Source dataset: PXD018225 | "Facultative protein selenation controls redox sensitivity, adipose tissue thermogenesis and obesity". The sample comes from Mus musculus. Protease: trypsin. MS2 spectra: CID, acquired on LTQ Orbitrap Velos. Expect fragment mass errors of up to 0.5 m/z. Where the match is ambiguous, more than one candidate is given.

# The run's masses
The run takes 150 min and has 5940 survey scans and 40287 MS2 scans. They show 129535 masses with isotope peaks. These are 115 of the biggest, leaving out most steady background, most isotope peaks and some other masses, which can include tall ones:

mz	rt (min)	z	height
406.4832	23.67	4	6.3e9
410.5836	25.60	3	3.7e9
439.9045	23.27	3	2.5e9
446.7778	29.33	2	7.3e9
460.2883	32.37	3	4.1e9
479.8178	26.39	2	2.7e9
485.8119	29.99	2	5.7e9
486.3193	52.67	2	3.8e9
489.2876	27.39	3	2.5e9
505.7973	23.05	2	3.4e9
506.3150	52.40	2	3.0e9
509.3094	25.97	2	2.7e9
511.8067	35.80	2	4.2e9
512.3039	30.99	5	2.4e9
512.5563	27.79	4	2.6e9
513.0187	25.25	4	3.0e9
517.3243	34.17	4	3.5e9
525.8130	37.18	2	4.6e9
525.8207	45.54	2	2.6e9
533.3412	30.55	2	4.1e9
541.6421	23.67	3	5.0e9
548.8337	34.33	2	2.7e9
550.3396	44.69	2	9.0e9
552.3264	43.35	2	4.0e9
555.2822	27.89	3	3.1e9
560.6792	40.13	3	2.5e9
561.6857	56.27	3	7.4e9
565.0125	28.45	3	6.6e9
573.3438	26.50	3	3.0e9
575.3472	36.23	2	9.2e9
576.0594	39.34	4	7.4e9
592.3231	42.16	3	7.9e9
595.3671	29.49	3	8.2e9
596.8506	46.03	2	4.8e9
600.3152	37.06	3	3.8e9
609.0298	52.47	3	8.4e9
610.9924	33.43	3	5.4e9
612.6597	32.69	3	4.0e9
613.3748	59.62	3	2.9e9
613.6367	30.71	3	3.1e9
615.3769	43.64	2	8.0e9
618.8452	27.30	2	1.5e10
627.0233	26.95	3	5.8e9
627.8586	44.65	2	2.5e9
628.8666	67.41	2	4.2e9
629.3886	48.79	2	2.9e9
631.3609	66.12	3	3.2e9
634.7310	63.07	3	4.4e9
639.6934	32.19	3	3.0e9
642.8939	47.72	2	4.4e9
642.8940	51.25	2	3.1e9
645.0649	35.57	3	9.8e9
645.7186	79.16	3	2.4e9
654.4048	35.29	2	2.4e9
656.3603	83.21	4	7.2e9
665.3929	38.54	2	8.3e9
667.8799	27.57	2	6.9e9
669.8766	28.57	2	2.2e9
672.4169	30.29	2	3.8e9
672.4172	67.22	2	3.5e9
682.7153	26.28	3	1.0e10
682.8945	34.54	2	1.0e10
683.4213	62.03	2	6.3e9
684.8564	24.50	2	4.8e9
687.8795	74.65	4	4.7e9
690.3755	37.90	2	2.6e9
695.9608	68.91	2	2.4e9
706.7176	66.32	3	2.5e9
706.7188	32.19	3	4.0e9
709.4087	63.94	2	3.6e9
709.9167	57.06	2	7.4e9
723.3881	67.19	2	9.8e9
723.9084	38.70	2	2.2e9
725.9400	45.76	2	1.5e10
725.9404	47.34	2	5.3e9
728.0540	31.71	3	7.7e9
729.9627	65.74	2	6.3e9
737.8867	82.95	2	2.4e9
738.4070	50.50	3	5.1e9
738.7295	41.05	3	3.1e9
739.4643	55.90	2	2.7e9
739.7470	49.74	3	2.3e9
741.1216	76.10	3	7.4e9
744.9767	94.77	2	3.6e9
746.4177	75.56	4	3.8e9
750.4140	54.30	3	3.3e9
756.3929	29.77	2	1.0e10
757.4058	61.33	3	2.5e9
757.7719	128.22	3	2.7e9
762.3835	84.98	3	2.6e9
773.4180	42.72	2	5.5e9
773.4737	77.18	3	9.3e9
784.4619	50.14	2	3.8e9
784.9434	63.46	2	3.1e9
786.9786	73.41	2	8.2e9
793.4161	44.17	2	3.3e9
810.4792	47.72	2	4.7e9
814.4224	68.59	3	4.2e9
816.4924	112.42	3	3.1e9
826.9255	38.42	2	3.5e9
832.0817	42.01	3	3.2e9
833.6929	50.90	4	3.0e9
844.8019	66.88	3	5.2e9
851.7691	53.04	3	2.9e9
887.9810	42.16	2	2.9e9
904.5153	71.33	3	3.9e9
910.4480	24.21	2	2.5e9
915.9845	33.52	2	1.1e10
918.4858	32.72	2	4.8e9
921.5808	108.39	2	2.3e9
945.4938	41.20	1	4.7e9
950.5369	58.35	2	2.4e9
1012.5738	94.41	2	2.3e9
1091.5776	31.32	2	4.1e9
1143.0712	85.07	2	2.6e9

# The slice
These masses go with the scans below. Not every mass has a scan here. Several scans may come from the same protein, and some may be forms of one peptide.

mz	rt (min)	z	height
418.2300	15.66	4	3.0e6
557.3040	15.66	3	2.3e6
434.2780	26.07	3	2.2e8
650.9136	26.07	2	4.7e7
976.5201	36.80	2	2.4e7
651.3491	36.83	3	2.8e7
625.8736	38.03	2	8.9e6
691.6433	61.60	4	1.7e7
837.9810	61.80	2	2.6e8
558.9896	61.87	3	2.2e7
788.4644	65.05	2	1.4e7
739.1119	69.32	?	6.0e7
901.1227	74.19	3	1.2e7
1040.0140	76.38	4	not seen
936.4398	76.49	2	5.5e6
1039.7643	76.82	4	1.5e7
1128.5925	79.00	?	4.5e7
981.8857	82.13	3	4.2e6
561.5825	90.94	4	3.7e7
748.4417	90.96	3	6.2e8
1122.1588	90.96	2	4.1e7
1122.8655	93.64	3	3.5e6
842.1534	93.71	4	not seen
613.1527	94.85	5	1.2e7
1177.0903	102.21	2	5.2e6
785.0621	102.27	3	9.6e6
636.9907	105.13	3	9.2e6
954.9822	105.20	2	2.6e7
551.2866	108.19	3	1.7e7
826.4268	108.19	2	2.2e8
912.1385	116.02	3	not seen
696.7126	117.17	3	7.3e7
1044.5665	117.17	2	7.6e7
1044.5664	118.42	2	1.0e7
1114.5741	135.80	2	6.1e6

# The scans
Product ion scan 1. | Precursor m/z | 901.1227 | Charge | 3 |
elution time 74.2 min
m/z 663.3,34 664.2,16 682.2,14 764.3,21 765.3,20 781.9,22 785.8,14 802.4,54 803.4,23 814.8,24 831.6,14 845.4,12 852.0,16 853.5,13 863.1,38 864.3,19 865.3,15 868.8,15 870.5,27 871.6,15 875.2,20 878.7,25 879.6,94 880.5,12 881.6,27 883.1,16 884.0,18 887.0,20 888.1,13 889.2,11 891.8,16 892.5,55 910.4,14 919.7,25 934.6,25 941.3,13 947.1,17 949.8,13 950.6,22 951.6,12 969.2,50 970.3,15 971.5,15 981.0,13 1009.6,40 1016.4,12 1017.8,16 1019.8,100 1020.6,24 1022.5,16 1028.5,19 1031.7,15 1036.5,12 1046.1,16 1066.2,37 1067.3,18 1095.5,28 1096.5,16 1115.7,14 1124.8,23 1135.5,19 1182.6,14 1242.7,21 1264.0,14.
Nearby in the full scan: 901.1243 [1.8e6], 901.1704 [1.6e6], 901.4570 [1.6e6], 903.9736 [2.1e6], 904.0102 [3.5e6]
Shortlist: {"[TMT6plex]-DNLTEPPVSPTVESAAVTC[Nethylmaleimide]PYR via the M+1 peak": "highly likely"}
Fragment ions: 1019.8 b18^2; 892.5 y16-18^2; 802.4 b5; 969.2 b17^2; 663.3 y4; 1095.5 b8; 919.7 b16^2; 934.6 y7; 764.3 y5; 884.0 b15^2; 1096.5 b8 M+1; 664.2 y4 M+1; 1182.6 b9; 845.4 y6-18

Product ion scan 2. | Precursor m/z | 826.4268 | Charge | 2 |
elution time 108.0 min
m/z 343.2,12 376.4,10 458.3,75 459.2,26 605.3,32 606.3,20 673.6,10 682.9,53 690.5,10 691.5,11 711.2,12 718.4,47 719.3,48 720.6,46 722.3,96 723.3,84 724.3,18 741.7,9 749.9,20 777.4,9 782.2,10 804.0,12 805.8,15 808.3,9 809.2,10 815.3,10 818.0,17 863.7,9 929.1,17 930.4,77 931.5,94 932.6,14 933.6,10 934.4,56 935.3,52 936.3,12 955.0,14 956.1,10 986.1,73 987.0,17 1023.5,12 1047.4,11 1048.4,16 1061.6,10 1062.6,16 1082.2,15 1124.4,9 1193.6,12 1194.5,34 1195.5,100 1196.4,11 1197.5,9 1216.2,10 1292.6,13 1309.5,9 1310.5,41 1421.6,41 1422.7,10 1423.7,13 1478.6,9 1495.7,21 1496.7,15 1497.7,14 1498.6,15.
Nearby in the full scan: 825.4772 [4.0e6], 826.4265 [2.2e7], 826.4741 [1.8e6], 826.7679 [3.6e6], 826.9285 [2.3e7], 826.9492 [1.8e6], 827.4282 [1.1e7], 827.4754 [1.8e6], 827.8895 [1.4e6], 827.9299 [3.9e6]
Shortlist: {"[TMT6plex]-LDFLPDMMVEGR": "almost certain"}
Fragment ions: 722.3 y6; 930.4 b6; 458.3 b2; 934.4 y8; 718.4 b4; 1194.5 y10; 605.3 b3; 459.2 b2 M+1; 343.2 b1; 1047.4 y9; 815.3 b5; 1061.6 b7; 1309.5 y11

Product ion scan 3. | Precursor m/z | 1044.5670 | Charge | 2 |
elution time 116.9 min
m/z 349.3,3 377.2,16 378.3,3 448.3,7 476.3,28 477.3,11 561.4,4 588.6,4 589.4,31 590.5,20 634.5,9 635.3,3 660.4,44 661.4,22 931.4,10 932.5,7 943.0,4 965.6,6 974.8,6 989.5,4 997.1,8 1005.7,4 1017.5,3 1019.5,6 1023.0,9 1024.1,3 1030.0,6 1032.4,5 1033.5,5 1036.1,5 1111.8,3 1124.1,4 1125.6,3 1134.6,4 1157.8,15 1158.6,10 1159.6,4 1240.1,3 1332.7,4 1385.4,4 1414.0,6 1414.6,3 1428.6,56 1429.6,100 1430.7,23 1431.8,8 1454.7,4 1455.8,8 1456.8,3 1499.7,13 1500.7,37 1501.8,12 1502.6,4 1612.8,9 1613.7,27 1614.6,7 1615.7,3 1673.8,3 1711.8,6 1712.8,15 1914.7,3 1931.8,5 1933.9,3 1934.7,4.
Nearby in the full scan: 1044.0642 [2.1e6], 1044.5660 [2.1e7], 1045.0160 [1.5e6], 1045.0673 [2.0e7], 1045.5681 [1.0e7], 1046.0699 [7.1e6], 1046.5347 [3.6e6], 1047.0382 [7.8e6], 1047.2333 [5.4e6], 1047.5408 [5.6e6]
Shortlist: {"[TMT6plex]-FVLAPC[Nethylmaleimide]ATPAEAFIQR": "highly likely"}
Fragment ions: 1428.6 y12; 660.4 b4; 589.4 b3; 476.3 b2; 661.4 b4 M+1; 377.2 b1; 1157.8 b8; 1499.7 y13; 477.3 b2 M+1; 931.4 y8; 1158.6 b8 M+1; 634.5 y5; 1612.8 y14; 932.5 y8 M+1; 448.3 a2; 1711.8 y15; 1032.4 y9; 1454.7 b11; 561.4 a3; 378.3 b1 M+1; 635.3 y5 M+1; 349.3 a1

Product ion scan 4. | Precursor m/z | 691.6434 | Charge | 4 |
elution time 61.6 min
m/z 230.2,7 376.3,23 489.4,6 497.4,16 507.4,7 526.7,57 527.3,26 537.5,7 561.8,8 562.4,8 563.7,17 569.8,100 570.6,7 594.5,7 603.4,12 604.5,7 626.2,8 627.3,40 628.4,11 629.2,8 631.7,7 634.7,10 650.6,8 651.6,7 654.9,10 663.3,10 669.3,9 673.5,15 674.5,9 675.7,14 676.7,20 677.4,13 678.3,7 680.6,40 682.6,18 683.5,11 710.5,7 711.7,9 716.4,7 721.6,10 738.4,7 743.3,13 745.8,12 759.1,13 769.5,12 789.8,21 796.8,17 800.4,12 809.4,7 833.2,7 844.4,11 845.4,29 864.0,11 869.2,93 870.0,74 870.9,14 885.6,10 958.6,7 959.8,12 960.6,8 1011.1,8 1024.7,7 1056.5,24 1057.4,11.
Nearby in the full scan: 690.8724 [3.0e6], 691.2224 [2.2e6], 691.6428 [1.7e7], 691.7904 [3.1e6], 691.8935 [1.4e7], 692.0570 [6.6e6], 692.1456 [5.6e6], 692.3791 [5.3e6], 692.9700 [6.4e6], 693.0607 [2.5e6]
Shortlist: {"[TMT6plex]-C[Nethylmaleimide]ATITPDEARVEEFK[TMT6plex]LK[TMT6plex] via the M+1 peak": "almost certain"}
Fragment ions: 569.8 y10^3; 526.7 y9^3; 1056.5 b7; 376.3 y1; 789.8 y9^2; 743.3 b4; 1057.4 b7 M+1; 844.4 b5; 885.6 b13^2; 1011.1 y13^2; 561.8 y5^2; 626.2 y6^2; 489.4 y2

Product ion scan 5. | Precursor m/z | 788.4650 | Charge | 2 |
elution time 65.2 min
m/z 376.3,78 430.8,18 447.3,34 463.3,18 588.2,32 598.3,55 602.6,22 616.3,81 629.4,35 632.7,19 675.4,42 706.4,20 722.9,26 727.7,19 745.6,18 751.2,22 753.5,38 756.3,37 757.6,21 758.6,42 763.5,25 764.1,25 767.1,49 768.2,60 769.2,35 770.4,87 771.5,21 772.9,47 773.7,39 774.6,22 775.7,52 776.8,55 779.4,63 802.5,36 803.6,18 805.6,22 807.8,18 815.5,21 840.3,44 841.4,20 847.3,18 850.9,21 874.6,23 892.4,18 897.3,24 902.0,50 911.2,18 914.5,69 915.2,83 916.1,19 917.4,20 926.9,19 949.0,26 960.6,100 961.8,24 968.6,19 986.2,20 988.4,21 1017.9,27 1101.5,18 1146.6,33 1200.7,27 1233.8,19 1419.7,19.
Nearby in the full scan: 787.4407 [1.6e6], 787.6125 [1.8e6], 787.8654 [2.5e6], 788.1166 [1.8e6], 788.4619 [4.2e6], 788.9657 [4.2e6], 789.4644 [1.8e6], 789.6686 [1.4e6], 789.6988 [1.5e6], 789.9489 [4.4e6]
Shortlist: {"[TMT6plex]-LSADGEWLVK[TMT6plex]": "almost certain"}
Fragment ions: 960.6 y6; 616.3 b4; 376.3 y1; 779.4 prec-18^2; 598.3 b4-18; 802.5 b6; 1146.6 y8; 1200.7 b9; 988.4 b7; 1233.8 y9; 803.6 b6 M+1; 1101.5 b8

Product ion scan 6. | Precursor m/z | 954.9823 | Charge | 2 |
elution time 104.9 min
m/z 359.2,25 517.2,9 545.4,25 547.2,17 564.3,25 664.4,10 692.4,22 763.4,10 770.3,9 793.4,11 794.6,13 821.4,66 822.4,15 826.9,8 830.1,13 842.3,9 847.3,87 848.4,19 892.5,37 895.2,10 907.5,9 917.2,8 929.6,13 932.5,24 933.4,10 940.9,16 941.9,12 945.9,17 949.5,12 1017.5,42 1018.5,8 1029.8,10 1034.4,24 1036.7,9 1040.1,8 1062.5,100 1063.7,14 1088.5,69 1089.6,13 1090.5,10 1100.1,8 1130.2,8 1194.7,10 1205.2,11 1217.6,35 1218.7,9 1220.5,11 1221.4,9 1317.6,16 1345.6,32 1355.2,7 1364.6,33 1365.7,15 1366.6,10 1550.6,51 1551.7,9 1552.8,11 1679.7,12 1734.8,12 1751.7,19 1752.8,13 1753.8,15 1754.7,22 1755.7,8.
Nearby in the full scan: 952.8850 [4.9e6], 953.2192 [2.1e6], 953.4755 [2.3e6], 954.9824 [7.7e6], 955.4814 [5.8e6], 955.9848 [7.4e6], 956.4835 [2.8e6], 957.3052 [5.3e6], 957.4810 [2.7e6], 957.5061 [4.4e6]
Shortlist: {"[TMT6plex]-EWFEAGLPWPYER": "almost certain"}
Fragment ions: 1062.5 b7; 847.3 y6; 1088.5 y9; 821.4 b4; 1550.6 y12; 1017.5 y8; 892.5 b5; 1217.6 y10; 1364.6 y11; 1345.6 b9; 564.3 y4; 545.4 b2; 359.2 b1; 692.4 b3; 848.4 y6 M+1; 945.9 prec-18^2; 547.2 y4-17; 1317.6 a9; 822.4 b4 M+1; 1365.7 y11 M+1; 1089.6 y9 M+1; 949.5 b6; 1734.8 b12; 793.4 a4; 664.4 a3; 1551.7 y12 M+1; 517.2 a2; 1218.7 y10 M+1; 1018.5 y8 M+1

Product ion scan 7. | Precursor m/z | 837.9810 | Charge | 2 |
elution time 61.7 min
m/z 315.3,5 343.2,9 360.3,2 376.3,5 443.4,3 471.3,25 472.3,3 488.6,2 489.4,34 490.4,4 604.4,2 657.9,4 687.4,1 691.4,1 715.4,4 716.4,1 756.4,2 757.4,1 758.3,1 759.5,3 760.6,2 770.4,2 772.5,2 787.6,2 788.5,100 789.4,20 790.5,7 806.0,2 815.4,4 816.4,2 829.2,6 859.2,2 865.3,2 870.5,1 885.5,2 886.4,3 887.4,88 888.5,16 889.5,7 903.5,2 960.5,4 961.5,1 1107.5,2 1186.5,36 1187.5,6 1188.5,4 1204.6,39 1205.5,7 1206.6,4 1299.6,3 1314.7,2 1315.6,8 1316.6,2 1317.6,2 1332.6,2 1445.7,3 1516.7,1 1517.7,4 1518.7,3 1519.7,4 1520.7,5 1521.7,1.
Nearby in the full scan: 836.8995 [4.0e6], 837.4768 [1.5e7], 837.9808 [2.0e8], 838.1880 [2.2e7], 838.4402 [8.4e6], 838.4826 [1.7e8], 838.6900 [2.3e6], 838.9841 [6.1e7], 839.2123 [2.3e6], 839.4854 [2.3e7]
Shortlist: {"[TMT6plex]-LQPFGDPSDLK[TMT6plex]": "almost certain"}
Fragment ions: 788.5 y5; 887.4 b6; 1204.6 y9; 1186.5 b9; 489.4 y2; 471.3 b2; 789.4 y5 M+1; 888.5 b6 M+1; 343.2 b1; 1315.6 y10-17; 1205.5 y9 M+1; 376.3 y1; 315.3 a1; 960.5 y7; 657.9 y10-18^2; 715.4 b4; 490.4 y2 M+1; 1299.6 b10; 886.4 y6-17; 772.5 b5; 604.4 y3; 903.5 y6; 1107.5 y8; 1314.7 y10-18; 1316.6 y10-17 M+1; 770.4 y5-18; 885.5 y6-18; 716.4 b4 M+1; 870.5 b6-17; 961.5 y7 M+1

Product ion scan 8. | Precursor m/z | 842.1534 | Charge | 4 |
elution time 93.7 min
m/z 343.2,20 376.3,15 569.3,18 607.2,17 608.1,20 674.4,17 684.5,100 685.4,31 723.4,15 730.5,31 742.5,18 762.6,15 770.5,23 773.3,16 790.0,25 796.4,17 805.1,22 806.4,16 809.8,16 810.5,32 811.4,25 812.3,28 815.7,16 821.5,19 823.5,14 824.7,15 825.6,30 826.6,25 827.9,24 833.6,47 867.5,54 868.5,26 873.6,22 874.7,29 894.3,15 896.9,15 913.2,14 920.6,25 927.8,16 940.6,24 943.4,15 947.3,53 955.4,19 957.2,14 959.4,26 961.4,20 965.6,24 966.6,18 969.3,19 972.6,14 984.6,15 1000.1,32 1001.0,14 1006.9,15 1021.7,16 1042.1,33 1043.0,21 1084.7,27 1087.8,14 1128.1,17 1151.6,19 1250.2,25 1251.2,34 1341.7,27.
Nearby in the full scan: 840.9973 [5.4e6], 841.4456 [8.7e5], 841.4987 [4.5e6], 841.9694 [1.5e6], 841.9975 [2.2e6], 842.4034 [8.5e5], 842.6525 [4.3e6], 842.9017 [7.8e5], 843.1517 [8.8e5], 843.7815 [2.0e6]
Shortlist: {"[TMT6plex]-LPIEGAGPFGDPMDQEDPGPPSEEEELQR": "highly likely"}
Fragment ions: 684.5 y12^2; 867.5 b7; 1042.1 y18^2; 810.5 b6; 1000.1 b17^2; 868.5 b7 M+1; 1250.2 y22^2; 805.1 b14-18^2; 343.2 b1; 674.4 y5; 1128.1 y20^2; 806.4 y14^2; 927.8 y16^2

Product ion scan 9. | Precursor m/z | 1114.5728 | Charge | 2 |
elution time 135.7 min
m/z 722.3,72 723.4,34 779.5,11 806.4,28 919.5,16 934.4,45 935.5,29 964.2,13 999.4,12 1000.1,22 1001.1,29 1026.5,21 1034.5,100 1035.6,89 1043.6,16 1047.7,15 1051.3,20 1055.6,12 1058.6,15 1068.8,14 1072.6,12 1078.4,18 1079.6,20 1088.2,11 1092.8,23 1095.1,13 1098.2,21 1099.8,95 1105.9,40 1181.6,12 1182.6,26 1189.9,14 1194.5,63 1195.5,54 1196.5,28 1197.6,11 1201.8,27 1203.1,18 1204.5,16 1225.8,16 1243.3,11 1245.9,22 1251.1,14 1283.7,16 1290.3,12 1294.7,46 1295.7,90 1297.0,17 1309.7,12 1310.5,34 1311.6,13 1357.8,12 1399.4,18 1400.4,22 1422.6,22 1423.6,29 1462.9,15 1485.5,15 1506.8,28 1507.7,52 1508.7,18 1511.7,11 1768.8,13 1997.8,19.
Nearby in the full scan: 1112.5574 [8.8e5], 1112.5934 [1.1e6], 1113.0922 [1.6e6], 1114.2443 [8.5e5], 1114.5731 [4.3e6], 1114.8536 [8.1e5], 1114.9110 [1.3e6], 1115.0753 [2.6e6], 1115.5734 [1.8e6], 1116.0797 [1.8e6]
Compared with scan 2, the neutral mass is about 576.29 Da heavier. Recurring here: that scan's y6, y8 and y10. Shifted by that mass: that scan's b1 to 919.5 (b6 here), b2 to 1034.5 (b7 here), b3 to 1181.6 (b8 here), b4 to 1294.7 (b9 here), b6 to 1506.8 (b11 here).
Shortlist: {"[Acetyl]-TSAFK[TMT6plex]LDFLPDMMVEGR": "almost certain"}
Fragment ions: 1034.5 b7; 722.3 y6; 1194.5 y10; 1195.5 y10 M+1; 1294.7 b9; 934.4 y8; 1105.9 prec-18^2; 723.4 y6 M+1; 935.5 y8 M+1; 806.4 b5; 1506.8 b11; 1422.6 y12; 919.5 b6; 1768.8 b13; 964.2 y14^2; 1181.6 b8

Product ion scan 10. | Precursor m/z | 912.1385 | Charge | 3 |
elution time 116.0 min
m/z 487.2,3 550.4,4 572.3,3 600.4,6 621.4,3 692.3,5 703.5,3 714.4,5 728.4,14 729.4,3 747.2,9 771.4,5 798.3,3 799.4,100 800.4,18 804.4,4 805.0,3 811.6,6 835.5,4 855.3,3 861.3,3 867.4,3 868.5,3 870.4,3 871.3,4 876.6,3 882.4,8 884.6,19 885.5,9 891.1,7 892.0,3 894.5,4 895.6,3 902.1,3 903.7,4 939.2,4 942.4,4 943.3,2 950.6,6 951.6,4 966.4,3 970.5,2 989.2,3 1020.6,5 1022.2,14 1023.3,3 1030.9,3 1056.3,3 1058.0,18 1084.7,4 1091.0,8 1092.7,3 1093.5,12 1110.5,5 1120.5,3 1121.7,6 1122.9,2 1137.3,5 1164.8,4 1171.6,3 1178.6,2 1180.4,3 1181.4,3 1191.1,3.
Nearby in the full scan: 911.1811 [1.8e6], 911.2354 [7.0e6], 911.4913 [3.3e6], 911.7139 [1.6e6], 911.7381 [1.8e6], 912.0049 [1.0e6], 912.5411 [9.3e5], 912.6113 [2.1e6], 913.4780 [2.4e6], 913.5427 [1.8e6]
Shortlist: {"[TMT6plex]-VRGPEYDAFLDEFME[Methyl]AASSK[TMT6plex]": "about even"}
Fragment ions: 1058.0 b16^2; 1022.2 b15^2; 1093.5 b17^2; 747.2 b11^2; 692.3 y5; 835.5 y6; 550.4 y3

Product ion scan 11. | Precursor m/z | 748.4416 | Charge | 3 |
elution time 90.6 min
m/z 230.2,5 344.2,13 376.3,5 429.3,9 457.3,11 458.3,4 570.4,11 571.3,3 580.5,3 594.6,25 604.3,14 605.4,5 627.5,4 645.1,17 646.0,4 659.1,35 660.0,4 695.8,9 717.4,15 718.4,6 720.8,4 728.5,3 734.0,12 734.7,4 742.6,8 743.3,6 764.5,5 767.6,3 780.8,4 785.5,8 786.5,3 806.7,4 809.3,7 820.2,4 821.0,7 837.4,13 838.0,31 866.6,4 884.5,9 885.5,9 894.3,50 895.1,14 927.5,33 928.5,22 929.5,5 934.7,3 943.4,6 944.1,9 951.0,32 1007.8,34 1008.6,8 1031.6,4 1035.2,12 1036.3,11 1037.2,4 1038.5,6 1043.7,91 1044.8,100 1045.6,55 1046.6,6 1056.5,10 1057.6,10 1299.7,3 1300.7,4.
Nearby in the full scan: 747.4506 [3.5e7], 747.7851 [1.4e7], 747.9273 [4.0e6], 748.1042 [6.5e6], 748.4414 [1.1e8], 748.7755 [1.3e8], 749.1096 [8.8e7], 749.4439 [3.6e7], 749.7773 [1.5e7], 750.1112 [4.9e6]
Shortlist: {"[TMT6plex]-NILGGTVFREPIIC[Nethylmaleimide]K[TMT6plex]": "almost certain"}
Fragment ions: 894.3 y13^2; 659.1 b10^2; 927.5 y5; 951.0 y14^2; 594.6 b9^2; 928.5 y5 M+1; 717.4 y3; 604.3 y2; 837.4 y12^2; 344.2 b1; 570.4 b3; 457.3 b2; 1056.5 y6; 429.3 a2; 884.5 b7; 785.5 b6; 1038.5 y6-18; 718.4 y3 M+1; 605.4 y2 M+1; 376.3 y1; 866.6 b7-18; 627.5 b4; 1031.6 b8; 458.3 b2 M+1; 571.3 b3 M+1; 786.5 b6 M+1; 1299.7 b10-17; 934.7 b14^2

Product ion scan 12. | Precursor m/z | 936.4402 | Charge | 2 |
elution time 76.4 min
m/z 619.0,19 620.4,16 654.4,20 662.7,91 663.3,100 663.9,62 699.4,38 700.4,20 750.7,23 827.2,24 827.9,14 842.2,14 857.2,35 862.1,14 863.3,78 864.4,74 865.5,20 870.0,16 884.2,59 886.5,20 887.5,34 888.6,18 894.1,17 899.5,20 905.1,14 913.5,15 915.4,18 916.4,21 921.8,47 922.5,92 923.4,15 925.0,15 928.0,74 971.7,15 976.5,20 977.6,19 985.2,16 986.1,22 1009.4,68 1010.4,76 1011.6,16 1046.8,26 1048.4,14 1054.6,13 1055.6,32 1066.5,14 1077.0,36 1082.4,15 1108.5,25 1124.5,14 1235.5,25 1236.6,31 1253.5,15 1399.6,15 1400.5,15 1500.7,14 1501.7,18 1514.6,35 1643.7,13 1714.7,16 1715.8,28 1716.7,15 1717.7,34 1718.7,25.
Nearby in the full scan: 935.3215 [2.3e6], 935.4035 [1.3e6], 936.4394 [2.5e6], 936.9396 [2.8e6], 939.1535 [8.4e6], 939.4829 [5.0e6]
Shortlist: {"[TMT6plex]-ENFQDLMQYC[Nethylmaleimide]AR": "highly likely"}
Fragment ions: 863.3 b5; 1009.4 y7; 1235.5 b8; 976.5 b6; 620.4 b3; 1400.5 y10 M+1; 1399.6 y10; 1124.5 y8

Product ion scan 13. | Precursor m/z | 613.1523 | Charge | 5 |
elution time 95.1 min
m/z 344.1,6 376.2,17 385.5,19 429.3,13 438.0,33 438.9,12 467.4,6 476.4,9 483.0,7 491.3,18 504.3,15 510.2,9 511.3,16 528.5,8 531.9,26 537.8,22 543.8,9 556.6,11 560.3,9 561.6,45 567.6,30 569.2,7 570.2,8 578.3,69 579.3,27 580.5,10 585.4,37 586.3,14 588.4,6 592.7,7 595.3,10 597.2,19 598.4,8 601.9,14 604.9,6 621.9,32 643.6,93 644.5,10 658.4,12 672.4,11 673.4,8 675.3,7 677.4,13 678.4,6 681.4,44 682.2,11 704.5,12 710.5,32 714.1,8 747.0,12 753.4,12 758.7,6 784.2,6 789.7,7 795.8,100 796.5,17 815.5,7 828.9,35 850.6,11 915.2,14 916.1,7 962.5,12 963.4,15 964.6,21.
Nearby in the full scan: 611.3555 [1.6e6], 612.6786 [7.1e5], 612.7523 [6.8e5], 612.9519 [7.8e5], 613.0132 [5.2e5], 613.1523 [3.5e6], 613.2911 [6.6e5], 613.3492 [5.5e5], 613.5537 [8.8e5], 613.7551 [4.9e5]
Shortlist: {"[TMT6plex]-HIDDK[TMT6plex]VFLTTAEVISQQVSDK[TMT6plex] via the M+1 peak": "almost certain"}
Fragment ions: 795.8 b17^3; 643.6 b13^3; 578.3 y3; 681.4 y10^2 or b14^3; 710.5 b4; 579.3 y3 M+1; 964.6 b13^2; 491.3 y2; 376.2 y1; 915.2 b12^2; 677.4 y4; 850.6 b11^2; 595.3 b3; 560.3 y3-18; 714.1 b8^2; 467.4 y6^2; 678.4 y4 M+1

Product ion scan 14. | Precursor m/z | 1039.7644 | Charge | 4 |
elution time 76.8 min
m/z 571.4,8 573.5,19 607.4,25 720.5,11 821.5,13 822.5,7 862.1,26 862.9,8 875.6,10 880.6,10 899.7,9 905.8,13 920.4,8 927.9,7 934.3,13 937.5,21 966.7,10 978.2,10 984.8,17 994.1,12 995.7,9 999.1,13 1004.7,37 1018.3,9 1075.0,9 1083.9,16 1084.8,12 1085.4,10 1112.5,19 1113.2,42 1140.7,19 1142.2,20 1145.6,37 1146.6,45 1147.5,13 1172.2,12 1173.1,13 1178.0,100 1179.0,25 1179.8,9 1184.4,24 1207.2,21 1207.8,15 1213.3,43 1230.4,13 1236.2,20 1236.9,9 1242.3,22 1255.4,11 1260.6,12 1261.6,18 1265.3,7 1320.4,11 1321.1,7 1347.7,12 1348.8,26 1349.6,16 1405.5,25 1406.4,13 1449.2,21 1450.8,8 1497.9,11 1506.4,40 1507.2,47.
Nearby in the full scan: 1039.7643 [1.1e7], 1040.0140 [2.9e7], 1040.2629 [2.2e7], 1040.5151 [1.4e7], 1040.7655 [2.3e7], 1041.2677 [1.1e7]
Shortlist: {"[TMT6plex]-STSENK[TMT6plex]EEDMLSGTEADAGC[Nethylmaleimide]GLSDPNLTLSSGK[TMT6plex]": "highly likely"}
Fragment ions: 1178.0 b18^2; 1506.4 b24^2; 1145.6 y9; 1348.8 b21^2; 862.1 b11^2; 1405.5 b22^2; 607.4 y4; 937.5 y16^2; 1449.2 b23^2; 1142.2 b17^2; 573.5 y9^2; 905.8 b12^2; 821.5 y6; 1260.6 y10; 1347.7 y11; 720.5 y5; 1320.4 b20^2; 1450.8 a9; 1265.3 y23-18^2; 822.5 y6 M+1

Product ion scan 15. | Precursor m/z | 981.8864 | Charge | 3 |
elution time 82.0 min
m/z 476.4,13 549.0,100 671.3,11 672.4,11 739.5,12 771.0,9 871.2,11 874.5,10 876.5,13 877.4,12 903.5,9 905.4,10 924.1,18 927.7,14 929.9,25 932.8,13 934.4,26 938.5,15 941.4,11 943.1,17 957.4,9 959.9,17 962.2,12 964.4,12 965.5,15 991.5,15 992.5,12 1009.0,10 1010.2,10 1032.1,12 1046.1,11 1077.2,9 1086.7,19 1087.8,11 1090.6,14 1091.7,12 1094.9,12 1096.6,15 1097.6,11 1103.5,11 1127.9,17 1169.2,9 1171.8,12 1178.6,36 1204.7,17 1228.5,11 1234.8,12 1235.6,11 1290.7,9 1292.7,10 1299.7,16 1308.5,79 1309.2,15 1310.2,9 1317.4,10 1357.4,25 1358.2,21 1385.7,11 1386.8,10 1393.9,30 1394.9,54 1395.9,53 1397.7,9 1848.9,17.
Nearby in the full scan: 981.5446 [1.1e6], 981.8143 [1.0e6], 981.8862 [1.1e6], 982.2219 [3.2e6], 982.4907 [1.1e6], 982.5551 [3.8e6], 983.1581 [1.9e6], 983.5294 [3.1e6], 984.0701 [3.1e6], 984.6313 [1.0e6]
Shortlist: {"[TMT6plex]-VFLTTAEVISQQVSDK[TMT6plex]HLQEGR": "almost certain"}
Fragment ions: 549.0 y7^2; 1308.5 y21^2; 1178.6 y19^2; 1127.9 y18^2; 991.5 b7; 1096.6 y7; 1090.6 b8; 927.7 y14^2; 476.4 b2; 1091.7 b8 M+1; 1234.8 y20^2; 1171.8 b17^2; 739.5 y6; 871.2 y13^2; 1385.7 b21^2; 1097.6 y7 M+1; 1228.5 b18^2; 1103.5 b16^2; 1292.7 b19^2; 1290.7 b10; 1169.2 y19-18^2; 1077.2 y17^2; 1397.7 y10

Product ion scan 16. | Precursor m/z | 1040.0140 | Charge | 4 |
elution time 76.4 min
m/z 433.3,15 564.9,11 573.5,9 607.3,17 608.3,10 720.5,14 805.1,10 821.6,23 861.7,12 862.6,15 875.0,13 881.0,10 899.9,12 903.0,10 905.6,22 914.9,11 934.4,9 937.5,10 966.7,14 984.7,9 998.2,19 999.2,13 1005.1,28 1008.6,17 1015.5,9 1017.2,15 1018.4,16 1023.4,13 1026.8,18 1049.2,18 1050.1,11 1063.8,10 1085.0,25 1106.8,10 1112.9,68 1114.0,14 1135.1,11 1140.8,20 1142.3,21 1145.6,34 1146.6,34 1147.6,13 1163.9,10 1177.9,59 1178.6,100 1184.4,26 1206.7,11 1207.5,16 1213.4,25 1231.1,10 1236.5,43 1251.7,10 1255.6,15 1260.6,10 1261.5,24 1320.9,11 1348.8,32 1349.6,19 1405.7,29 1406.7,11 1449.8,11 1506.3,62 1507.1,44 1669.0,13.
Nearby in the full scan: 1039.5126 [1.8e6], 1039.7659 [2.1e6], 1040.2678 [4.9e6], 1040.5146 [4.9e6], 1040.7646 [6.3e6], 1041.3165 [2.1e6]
Shortlist: {"[TMT6plex]-STSEN[Deamidated]K[TMT6plex]EEDMLSGTEADAGC[Nethylmaleimide]GLSDPNLTLSSGK[TMT6plex]": "about even", "[TMT6plex]-STSENK[TMT6plex]EEDMLSGTEADAGC[Nethylmaleimide]GLSDPNLTLSSGK[TMT6plex] via the M+1 peak": "less likely"}
The 1 Da shift has two readings: isotope or deamidation.
Fragment ions, assuming the first: 1506.3 b24^2; 1177.9 b18^2; 1145.6 y9 or y20^2; 1348.8 b21^2; 1405.7 b22^2; 1085.0 b16^2; 821.6 y6; 607.3 y4; 862.6 b11^2; 433.3 y2; 720.5 y5; 1669.0 b27^2; 1320.9 b20^2; 1206.7 b19^2; 1260.6 y10; 1106.8 b6; 937.5 y16^2; 934.4 y7 or b13^2; 573.5 y9^2

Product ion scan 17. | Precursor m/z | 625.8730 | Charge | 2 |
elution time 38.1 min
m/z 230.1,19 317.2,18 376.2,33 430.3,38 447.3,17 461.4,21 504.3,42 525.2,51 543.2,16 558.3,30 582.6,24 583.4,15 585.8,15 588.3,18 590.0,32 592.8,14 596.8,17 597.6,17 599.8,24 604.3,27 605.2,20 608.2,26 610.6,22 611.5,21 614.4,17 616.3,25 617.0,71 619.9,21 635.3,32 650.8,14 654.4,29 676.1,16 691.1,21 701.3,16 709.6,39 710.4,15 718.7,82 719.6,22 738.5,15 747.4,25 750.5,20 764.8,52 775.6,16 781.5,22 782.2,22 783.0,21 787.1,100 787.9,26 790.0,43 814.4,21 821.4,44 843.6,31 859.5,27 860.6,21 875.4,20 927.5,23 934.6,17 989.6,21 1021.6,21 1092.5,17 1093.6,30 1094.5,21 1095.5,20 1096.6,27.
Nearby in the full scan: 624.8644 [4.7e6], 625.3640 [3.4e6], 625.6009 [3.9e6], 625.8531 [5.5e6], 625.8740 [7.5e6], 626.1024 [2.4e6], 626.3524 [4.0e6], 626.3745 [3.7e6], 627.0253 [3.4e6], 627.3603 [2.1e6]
Shortlist: {"[TMT6plex]-SLWMGAK[TMT6plex]": "almost certain"}
Fragment ions: 617.0 prec-18^2; 821.4 y5; 504.3 y3; 430.3 b2; 376.2 y1; 635.3 y4; 616.3 b3; 747.4 b4; 875.4 b6; 317.2 b1; 588.3 a3; 934.6 y6; 447.3 y2

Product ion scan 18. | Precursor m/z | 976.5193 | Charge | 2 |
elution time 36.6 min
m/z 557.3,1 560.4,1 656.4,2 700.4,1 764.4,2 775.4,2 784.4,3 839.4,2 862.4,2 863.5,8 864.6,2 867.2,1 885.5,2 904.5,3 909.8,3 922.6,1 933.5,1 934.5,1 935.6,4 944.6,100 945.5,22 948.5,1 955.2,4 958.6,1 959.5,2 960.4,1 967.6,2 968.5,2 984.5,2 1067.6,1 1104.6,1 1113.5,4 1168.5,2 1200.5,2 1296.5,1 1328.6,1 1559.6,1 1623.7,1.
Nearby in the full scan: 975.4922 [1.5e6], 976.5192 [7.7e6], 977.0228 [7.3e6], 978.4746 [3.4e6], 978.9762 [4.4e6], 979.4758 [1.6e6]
Shortlist: {"[TMT6plex]-VC[Nethylmaleimide]VQTVESGAM[Oxidation]TK[TMT6plex]": "highly likely"}
Fragment ions: 1113.5 b7; 784.4 b4; 885.5 b5; 839.4 y6; 984.5 b6; 1200.5 b8; 1328.6 b10

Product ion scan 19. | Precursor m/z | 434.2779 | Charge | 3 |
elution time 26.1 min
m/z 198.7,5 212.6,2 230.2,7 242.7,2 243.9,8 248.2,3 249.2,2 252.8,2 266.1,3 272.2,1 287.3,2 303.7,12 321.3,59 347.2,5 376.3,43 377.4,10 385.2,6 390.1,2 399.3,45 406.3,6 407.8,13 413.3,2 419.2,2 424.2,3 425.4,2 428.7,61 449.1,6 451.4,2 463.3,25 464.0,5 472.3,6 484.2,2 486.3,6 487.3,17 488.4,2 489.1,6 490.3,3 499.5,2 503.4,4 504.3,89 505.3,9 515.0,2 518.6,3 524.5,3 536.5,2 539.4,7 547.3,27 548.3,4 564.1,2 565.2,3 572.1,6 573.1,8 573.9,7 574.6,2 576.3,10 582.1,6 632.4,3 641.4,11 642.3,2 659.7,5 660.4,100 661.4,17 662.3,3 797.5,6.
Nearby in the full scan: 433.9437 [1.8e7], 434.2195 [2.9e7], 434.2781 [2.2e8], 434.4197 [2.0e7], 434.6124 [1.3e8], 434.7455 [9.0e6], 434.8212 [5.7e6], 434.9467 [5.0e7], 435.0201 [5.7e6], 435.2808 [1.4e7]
Shortlist: {"[TMT6plex]-GFLLHQK[TMT6plex]": "highly likely"}
Fragment ions: 660.4 b4; 504.3 y2; 321.3 y3^2; 399.3 b5^2; 376.3 y1; 547.3 b3; 463.3 b6^2; 661.4 b4 M+1; 487.3 y2-17; 641.4 y3; 377.4 y1 M+1; 505.3 y2 M+1; 486.3 y2-18; 797.5 b5; 406.3 a2; 548.3 b3 M+1; 287.3 b1; 642.3 y3 M+1; 488.4 y2-17 M+1

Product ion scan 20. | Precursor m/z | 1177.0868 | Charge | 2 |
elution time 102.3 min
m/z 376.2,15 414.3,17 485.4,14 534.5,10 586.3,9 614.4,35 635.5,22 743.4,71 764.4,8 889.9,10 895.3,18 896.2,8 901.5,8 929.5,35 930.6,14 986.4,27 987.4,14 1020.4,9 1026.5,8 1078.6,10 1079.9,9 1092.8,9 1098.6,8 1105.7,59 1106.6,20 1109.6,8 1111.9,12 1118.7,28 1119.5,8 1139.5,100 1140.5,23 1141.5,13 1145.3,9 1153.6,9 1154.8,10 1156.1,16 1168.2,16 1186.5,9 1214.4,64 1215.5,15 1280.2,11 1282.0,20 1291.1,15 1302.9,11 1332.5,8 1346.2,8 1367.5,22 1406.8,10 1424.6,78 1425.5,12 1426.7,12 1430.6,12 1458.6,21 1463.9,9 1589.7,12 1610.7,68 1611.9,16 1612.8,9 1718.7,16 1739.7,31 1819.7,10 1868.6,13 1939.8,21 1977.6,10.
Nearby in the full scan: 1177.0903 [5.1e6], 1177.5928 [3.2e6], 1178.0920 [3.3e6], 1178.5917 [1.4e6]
Shortlist: {"[TMT6plex]-ALAEEWGC[Nethylmaleimide]PFMETSAK[TMT6plex]": "almost certain"}
Fragment ions: 1139.5 y8; 1424.6 y10; 743.4 b5; 1610.7 y11; 1214.4 b8; 614.4 b4; 929.5 b6; 1739.7 y12; 986.4 b7; 1140.5 y8 M+1; 1367.5 y9; 1939.8 y14; 1458.6 b10; 895.3 y6; 414.3 b2; 1168.2 prec-18^2; 1611.9 y11 M+1; 1718.7 b12; 1215.5 b8 M+1; 376.2 y1; 485.4 b3; 930.6 b6 M+1; 987.4 b7 M+1; 1868.6 y13; 1425.5 y10 M+1; 1589.7 b11; 1430.6 a10; 1819.7 b13; 1186.5 a8; 586.3 a4; 764.4 y5; 896.2 y6 M+1

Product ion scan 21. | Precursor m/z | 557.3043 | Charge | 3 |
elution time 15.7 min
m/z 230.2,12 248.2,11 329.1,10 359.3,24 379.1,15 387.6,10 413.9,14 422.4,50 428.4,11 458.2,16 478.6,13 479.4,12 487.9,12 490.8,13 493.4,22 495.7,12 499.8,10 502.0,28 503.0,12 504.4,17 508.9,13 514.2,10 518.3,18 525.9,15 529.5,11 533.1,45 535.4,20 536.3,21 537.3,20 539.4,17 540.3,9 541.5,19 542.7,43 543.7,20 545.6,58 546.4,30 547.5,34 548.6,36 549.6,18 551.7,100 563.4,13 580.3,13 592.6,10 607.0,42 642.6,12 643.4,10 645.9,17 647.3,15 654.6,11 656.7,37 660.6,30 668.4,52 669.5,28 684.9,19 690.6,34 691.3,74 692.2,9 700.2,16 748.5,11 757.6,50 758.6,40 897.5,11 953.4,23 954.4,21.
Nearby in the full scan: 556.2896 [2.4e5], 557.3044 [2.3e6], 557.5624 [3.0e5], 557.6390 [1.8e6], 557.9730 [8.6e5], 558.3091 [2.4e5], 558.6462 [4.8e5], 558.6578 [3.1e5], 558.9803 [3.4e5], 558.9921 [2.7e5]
Shortlist: {"[TMT6plex]-RGHHGC[Nethylmaleimide]PLVSPR": "almost certain"}
Fragment ions: 551.7 prec-18^3; 545.6 y9^2; 668.4 y6; 607.0 b8^2; 656.7 b9^2; 502.0 b6^2; 669.5 y6 M+1; 359.3 y3 or b4^2; 953.4 y8; 458.2 y4; 580.3 b3; 748.5 b11^2

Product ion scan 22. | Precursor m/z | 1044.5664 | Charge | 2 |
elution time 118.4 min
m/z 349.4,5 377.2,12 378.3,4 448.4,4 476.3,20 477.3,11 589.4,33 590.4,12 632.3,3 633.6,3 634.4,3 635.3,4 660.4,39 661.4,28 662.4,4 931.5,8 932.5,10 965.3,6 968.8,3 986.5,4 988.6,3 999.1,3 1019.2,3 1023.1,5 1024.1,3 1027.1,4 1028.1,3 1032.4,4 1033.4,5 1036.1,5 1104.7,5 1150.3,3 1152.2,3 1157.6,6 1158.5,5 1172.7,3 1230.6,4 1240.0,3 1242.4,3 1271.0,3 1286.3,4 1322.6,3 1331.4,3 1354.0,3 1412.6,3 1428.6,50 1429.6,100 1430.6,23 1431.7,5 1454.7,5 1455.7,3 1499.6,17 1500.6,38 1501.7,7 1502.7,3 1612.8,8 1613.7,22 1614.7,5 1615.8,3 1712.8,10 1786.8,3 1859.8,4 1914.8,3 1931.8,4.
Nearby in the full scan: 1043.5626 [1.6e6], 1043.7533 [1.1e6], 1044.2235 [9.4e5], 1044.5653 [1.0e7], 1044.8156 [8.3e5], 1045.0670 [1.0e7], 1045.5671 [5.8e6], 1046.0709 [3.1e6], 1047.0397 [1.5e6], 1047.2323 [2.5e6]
Same precursor as scan 3, but 2 min later. Recurring here: scan 3's b4, b8, b11, y8, y9, y12, y13 and y14.
Shortlist: {"[TMT6plex]-FVLAPC[Nethylmaleimide]ATPAEAFIQR": "almost certain"}
Fragment ions: 1428.6 y12; 660.4 b4; 589.4 b3; 476.3 b2; 1499.6 y13; 377.2 b1; 590.4 b3 M+1; 931.5 y8; 1612.8 y14; 1157.6 b8; 1158.5 b8 M+1; 1454.7 b11; 1032.4 y9; 448.4 a2; 378.3 b1 M+1; 1455.7 b11 M+1; 632.3 a4

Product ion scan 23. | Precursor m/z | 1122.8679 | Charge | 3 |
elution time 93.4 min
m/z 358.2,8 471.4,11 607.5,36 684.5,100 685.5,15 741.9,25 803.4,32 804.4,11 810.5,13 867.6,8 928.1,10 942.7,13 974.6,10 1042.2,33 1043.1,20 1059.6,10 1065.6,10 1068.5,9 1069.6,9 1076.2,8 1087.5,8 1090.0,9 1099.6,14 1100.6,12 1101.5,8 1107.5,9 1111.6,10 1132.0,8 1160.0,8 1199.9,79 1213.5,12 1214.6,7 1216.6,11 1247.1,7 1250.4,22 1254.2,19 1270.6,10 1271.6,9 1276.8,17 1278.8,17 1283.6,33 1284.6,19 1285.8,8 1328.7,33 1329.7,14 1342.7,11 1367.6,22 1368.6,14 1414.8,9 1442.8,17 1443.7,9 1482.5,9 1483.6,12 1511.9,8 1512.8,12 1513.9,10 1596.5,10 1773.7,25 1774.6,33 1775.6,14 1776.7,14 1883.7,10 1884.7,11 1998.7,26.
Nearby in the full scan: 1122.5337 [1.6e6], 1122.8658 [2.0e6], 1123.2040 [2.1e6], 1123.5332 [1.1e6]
Shortlist: {"[TMT6plex]-LPIEGAGPFGDPMDQEDPGPPSEEEELQR via the M+1 peak": "highly likely"}
Fragment ions: 684.5 y12^2; 607.5 y10^2; 1042.2 y18^2; 1283.6 b11; 803.4 y6; 741.9 y13^2; 1367.6 y12; 1250.4 y22^2; 1284.6 b11 M+1; 1278.8 y23^2; 1099.6 y19^2; 1368.6 y12 M+1; 942.7 b16^2; 810.5 b6; 1213.5 y10; 1884.7 b16 M+1; 804.4 y6 M+1; 1342.7 y25^2; 1596.5 b28^2; 1111.6 b9; 1883.7 b16; 928.1 y16^2; 1270.6 y11; 1271.6 y11 M+1; 1482.5 y13; 1511.9 b13; 867.6 b7; 1214.6 y10 M+1

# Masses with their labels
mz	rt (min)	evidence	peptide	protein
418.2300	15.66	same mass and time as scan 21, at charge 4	[TMT6plex]-RGHHGC[Nethylmaleimide]PLVSPR	Abhd15
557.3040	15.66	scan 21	[TMT6plex]-RGHHGC[Nethylmaleimide]PLVSPR	Abhd15
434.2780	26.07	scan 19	[TMT6plex]-GFLLHQK[TMT6plex]	Abhd15
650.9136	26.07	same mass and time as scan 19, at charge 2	[TMT6plex]-GFLLHQK[TMT6plex]	Abhd15
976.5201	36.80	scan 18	[TMT6plex]-VC[Nethylmaleimide]VQTVESGAM[Oxidation]TK[TMT6plex]	Idh2
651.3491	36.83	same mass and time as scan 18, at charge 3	[TMT6plex]-VC[Nethylmaleimide]VQTVESGAM[Oxidation]TK[TMT6plex]	Idh2
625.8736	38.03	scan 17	[TMT6plex]-SLWMGAK[TMT6plex]	Polg
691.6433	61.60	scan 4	[TMT6plex]-C[Nethylmaleimide]ATITPDEARVEEFK[TMT6plex]LK[TMT6plex] via the M+1 peak	Idh2
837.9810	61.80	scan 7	[TMT6plex]-LQPFGDPSDLK[TMT6plex]	Abhd15
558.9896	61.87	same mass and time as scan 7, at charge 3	[TMT6plex]-LQPFGDPSDLK[TMT6plex]	Abhd15
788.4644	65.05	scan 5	[TMT6plex]-LSADGEWLVK[TMT6plex]	Polg
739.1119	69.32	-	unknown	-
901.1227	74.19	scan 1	[TMT6plex]-DNLTEPPVSPTVESAAVTC[Nethylmaleimide]PYR via the M+1 peak	Polg
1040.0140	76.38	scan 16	[TMT6plex]-STSEN[Deamidated]K[TMT6plex]EEDMLSGTEADAGC[Nethylmaleimide]GLSDPNLTLSSGK[TMT6plex] (only a guess)	Lrrc47, if the peptide is right
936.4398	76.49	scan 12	[TMT6plex]-ENFQDLMQYC[Nethylmaleimide]AR	Polg
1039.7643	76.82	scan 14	[TMT6plex]-STSENK[TMT6plex]EEDMLSGTEADAGC[Nethylmaleimide]GLSDPNLTLSSGK[TMT6plex]	Lrrc47
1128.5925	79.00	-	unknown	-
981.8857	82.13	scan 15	[TMT6plex]-VFLTTAEVISQQVSDK[TMT6plex]HLQEGR	Me1
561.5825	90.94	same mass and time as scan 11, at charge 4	[TMT6plex]-NILGGTVFREPIIC[Nethylmaleimide]K[TMT6plex]	Idh2
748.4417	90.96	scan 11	[TMT6plex]-NILGGTVFREPIIC[Nethylmaleimide]K[TMT6plex]	Idh2
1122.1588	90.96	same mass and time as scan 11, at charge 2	[TMT6plex]-NILGGTVFREPIIC[Nethylmaleimide]K[TMT6plex]	Idh2
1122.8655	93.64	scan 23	[TMT6plex]-LPIEGAGPFGDPMDQEDPGPPSEEEELQR via the M+1 peak	Polg
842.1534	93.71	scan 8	[TMT6plex]-LPIEGAGPFGDPMDQEDPGPPSEEEELQR	Polg
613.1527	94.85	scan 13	[TMT6plex]-HIDDK[TMT6plex]VFLTTAEVISQQVSDK[TMT6plex] via the M+1 peak	Me1
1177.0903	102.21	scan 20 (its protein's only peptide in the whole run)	[TMT6plex]-ALAEEWGC[Nethylmaleimide]PFMETSAK[TMT6plex]	Rap2a (rests on one peptide)
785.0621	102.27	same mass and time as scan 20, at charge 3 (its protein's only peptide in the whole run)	[TMT6plex]-ALAEEWGC[Nethylmaleimide]PFMETSAK[TMT6plex]	Rap2a (rests on one peptide)
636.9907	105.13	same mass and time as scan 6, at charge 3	[TMT6plex]-EWFEAGLPWPYER	Abhd15
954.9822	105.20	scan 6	[TMT6plex]-EWFEAGLPWPYER	Abhd15
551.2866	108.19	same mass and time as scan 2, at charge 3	[TMT6plex]-LDFLPDMMVEGR	Celf2
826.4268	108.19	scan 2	[TMT6plex]-LDFLPDMMVEGR	Celf2
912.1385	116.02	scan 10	[TMT6plex]-VRGPEYDAFLDEFME[Methyl]AASSK[TMT6plex] (only a guess)	Me1, if the peptide is right
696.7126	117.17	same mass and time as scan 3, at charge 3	[TMT6plex]-FVLAPC[Nethylmaleimide]ATPAEAFIQR	Ndufaf7
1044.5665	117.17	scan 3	[TMT6plex]-FVLAPC[Nethylmaleimide]ATPAEAFIQR	Ndufaf7
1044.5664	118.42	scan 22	[TMT6plex]-FVLAPC[Nethylmaleimide]ATPAEAFIQR	Ndufaf7
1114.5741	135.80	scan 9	[Acetyl]-TSAFK[TMT6plex]LDFLPDMMVEGR	Celf2

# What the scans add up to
- Scans 1, 5, 8, 12, 17 and 23: 5 peptides of DNA polymerase subunit gamma-1 (Polg, P54099). These scans cover residues 293-299, 370-381, 495-523, 611-632 and 976-985 of its 1218 residues.
- Scans 2 and 9: 2 peptides of CUGBP, Elav-like family member 2 (Celf2, A0AAA9WVX7). These scans cover residues 2-18 of its 519 residues.
- Scans 4, 11 and 18: 3 peptides of Isocitrate dehydrogenase [NADP], mitochondrial (Idh2, P54071). These scans cover residues 113-129, 141-155 and 401-413 of its 452 residues.
- Scans 6, 7, 19 and 21: 4 peptides of Protein ABHD15 (Abhd15, Q5F2F2). These scans cover residues 185-207 and 261-280 of its 459 residues.
- Scans 13 and 15: 2 peptides of NADP-dependent malic enzyme (Me1, P06801). These scans cover residues 472-498 of its 572 residues. Scan 10 may belong here too.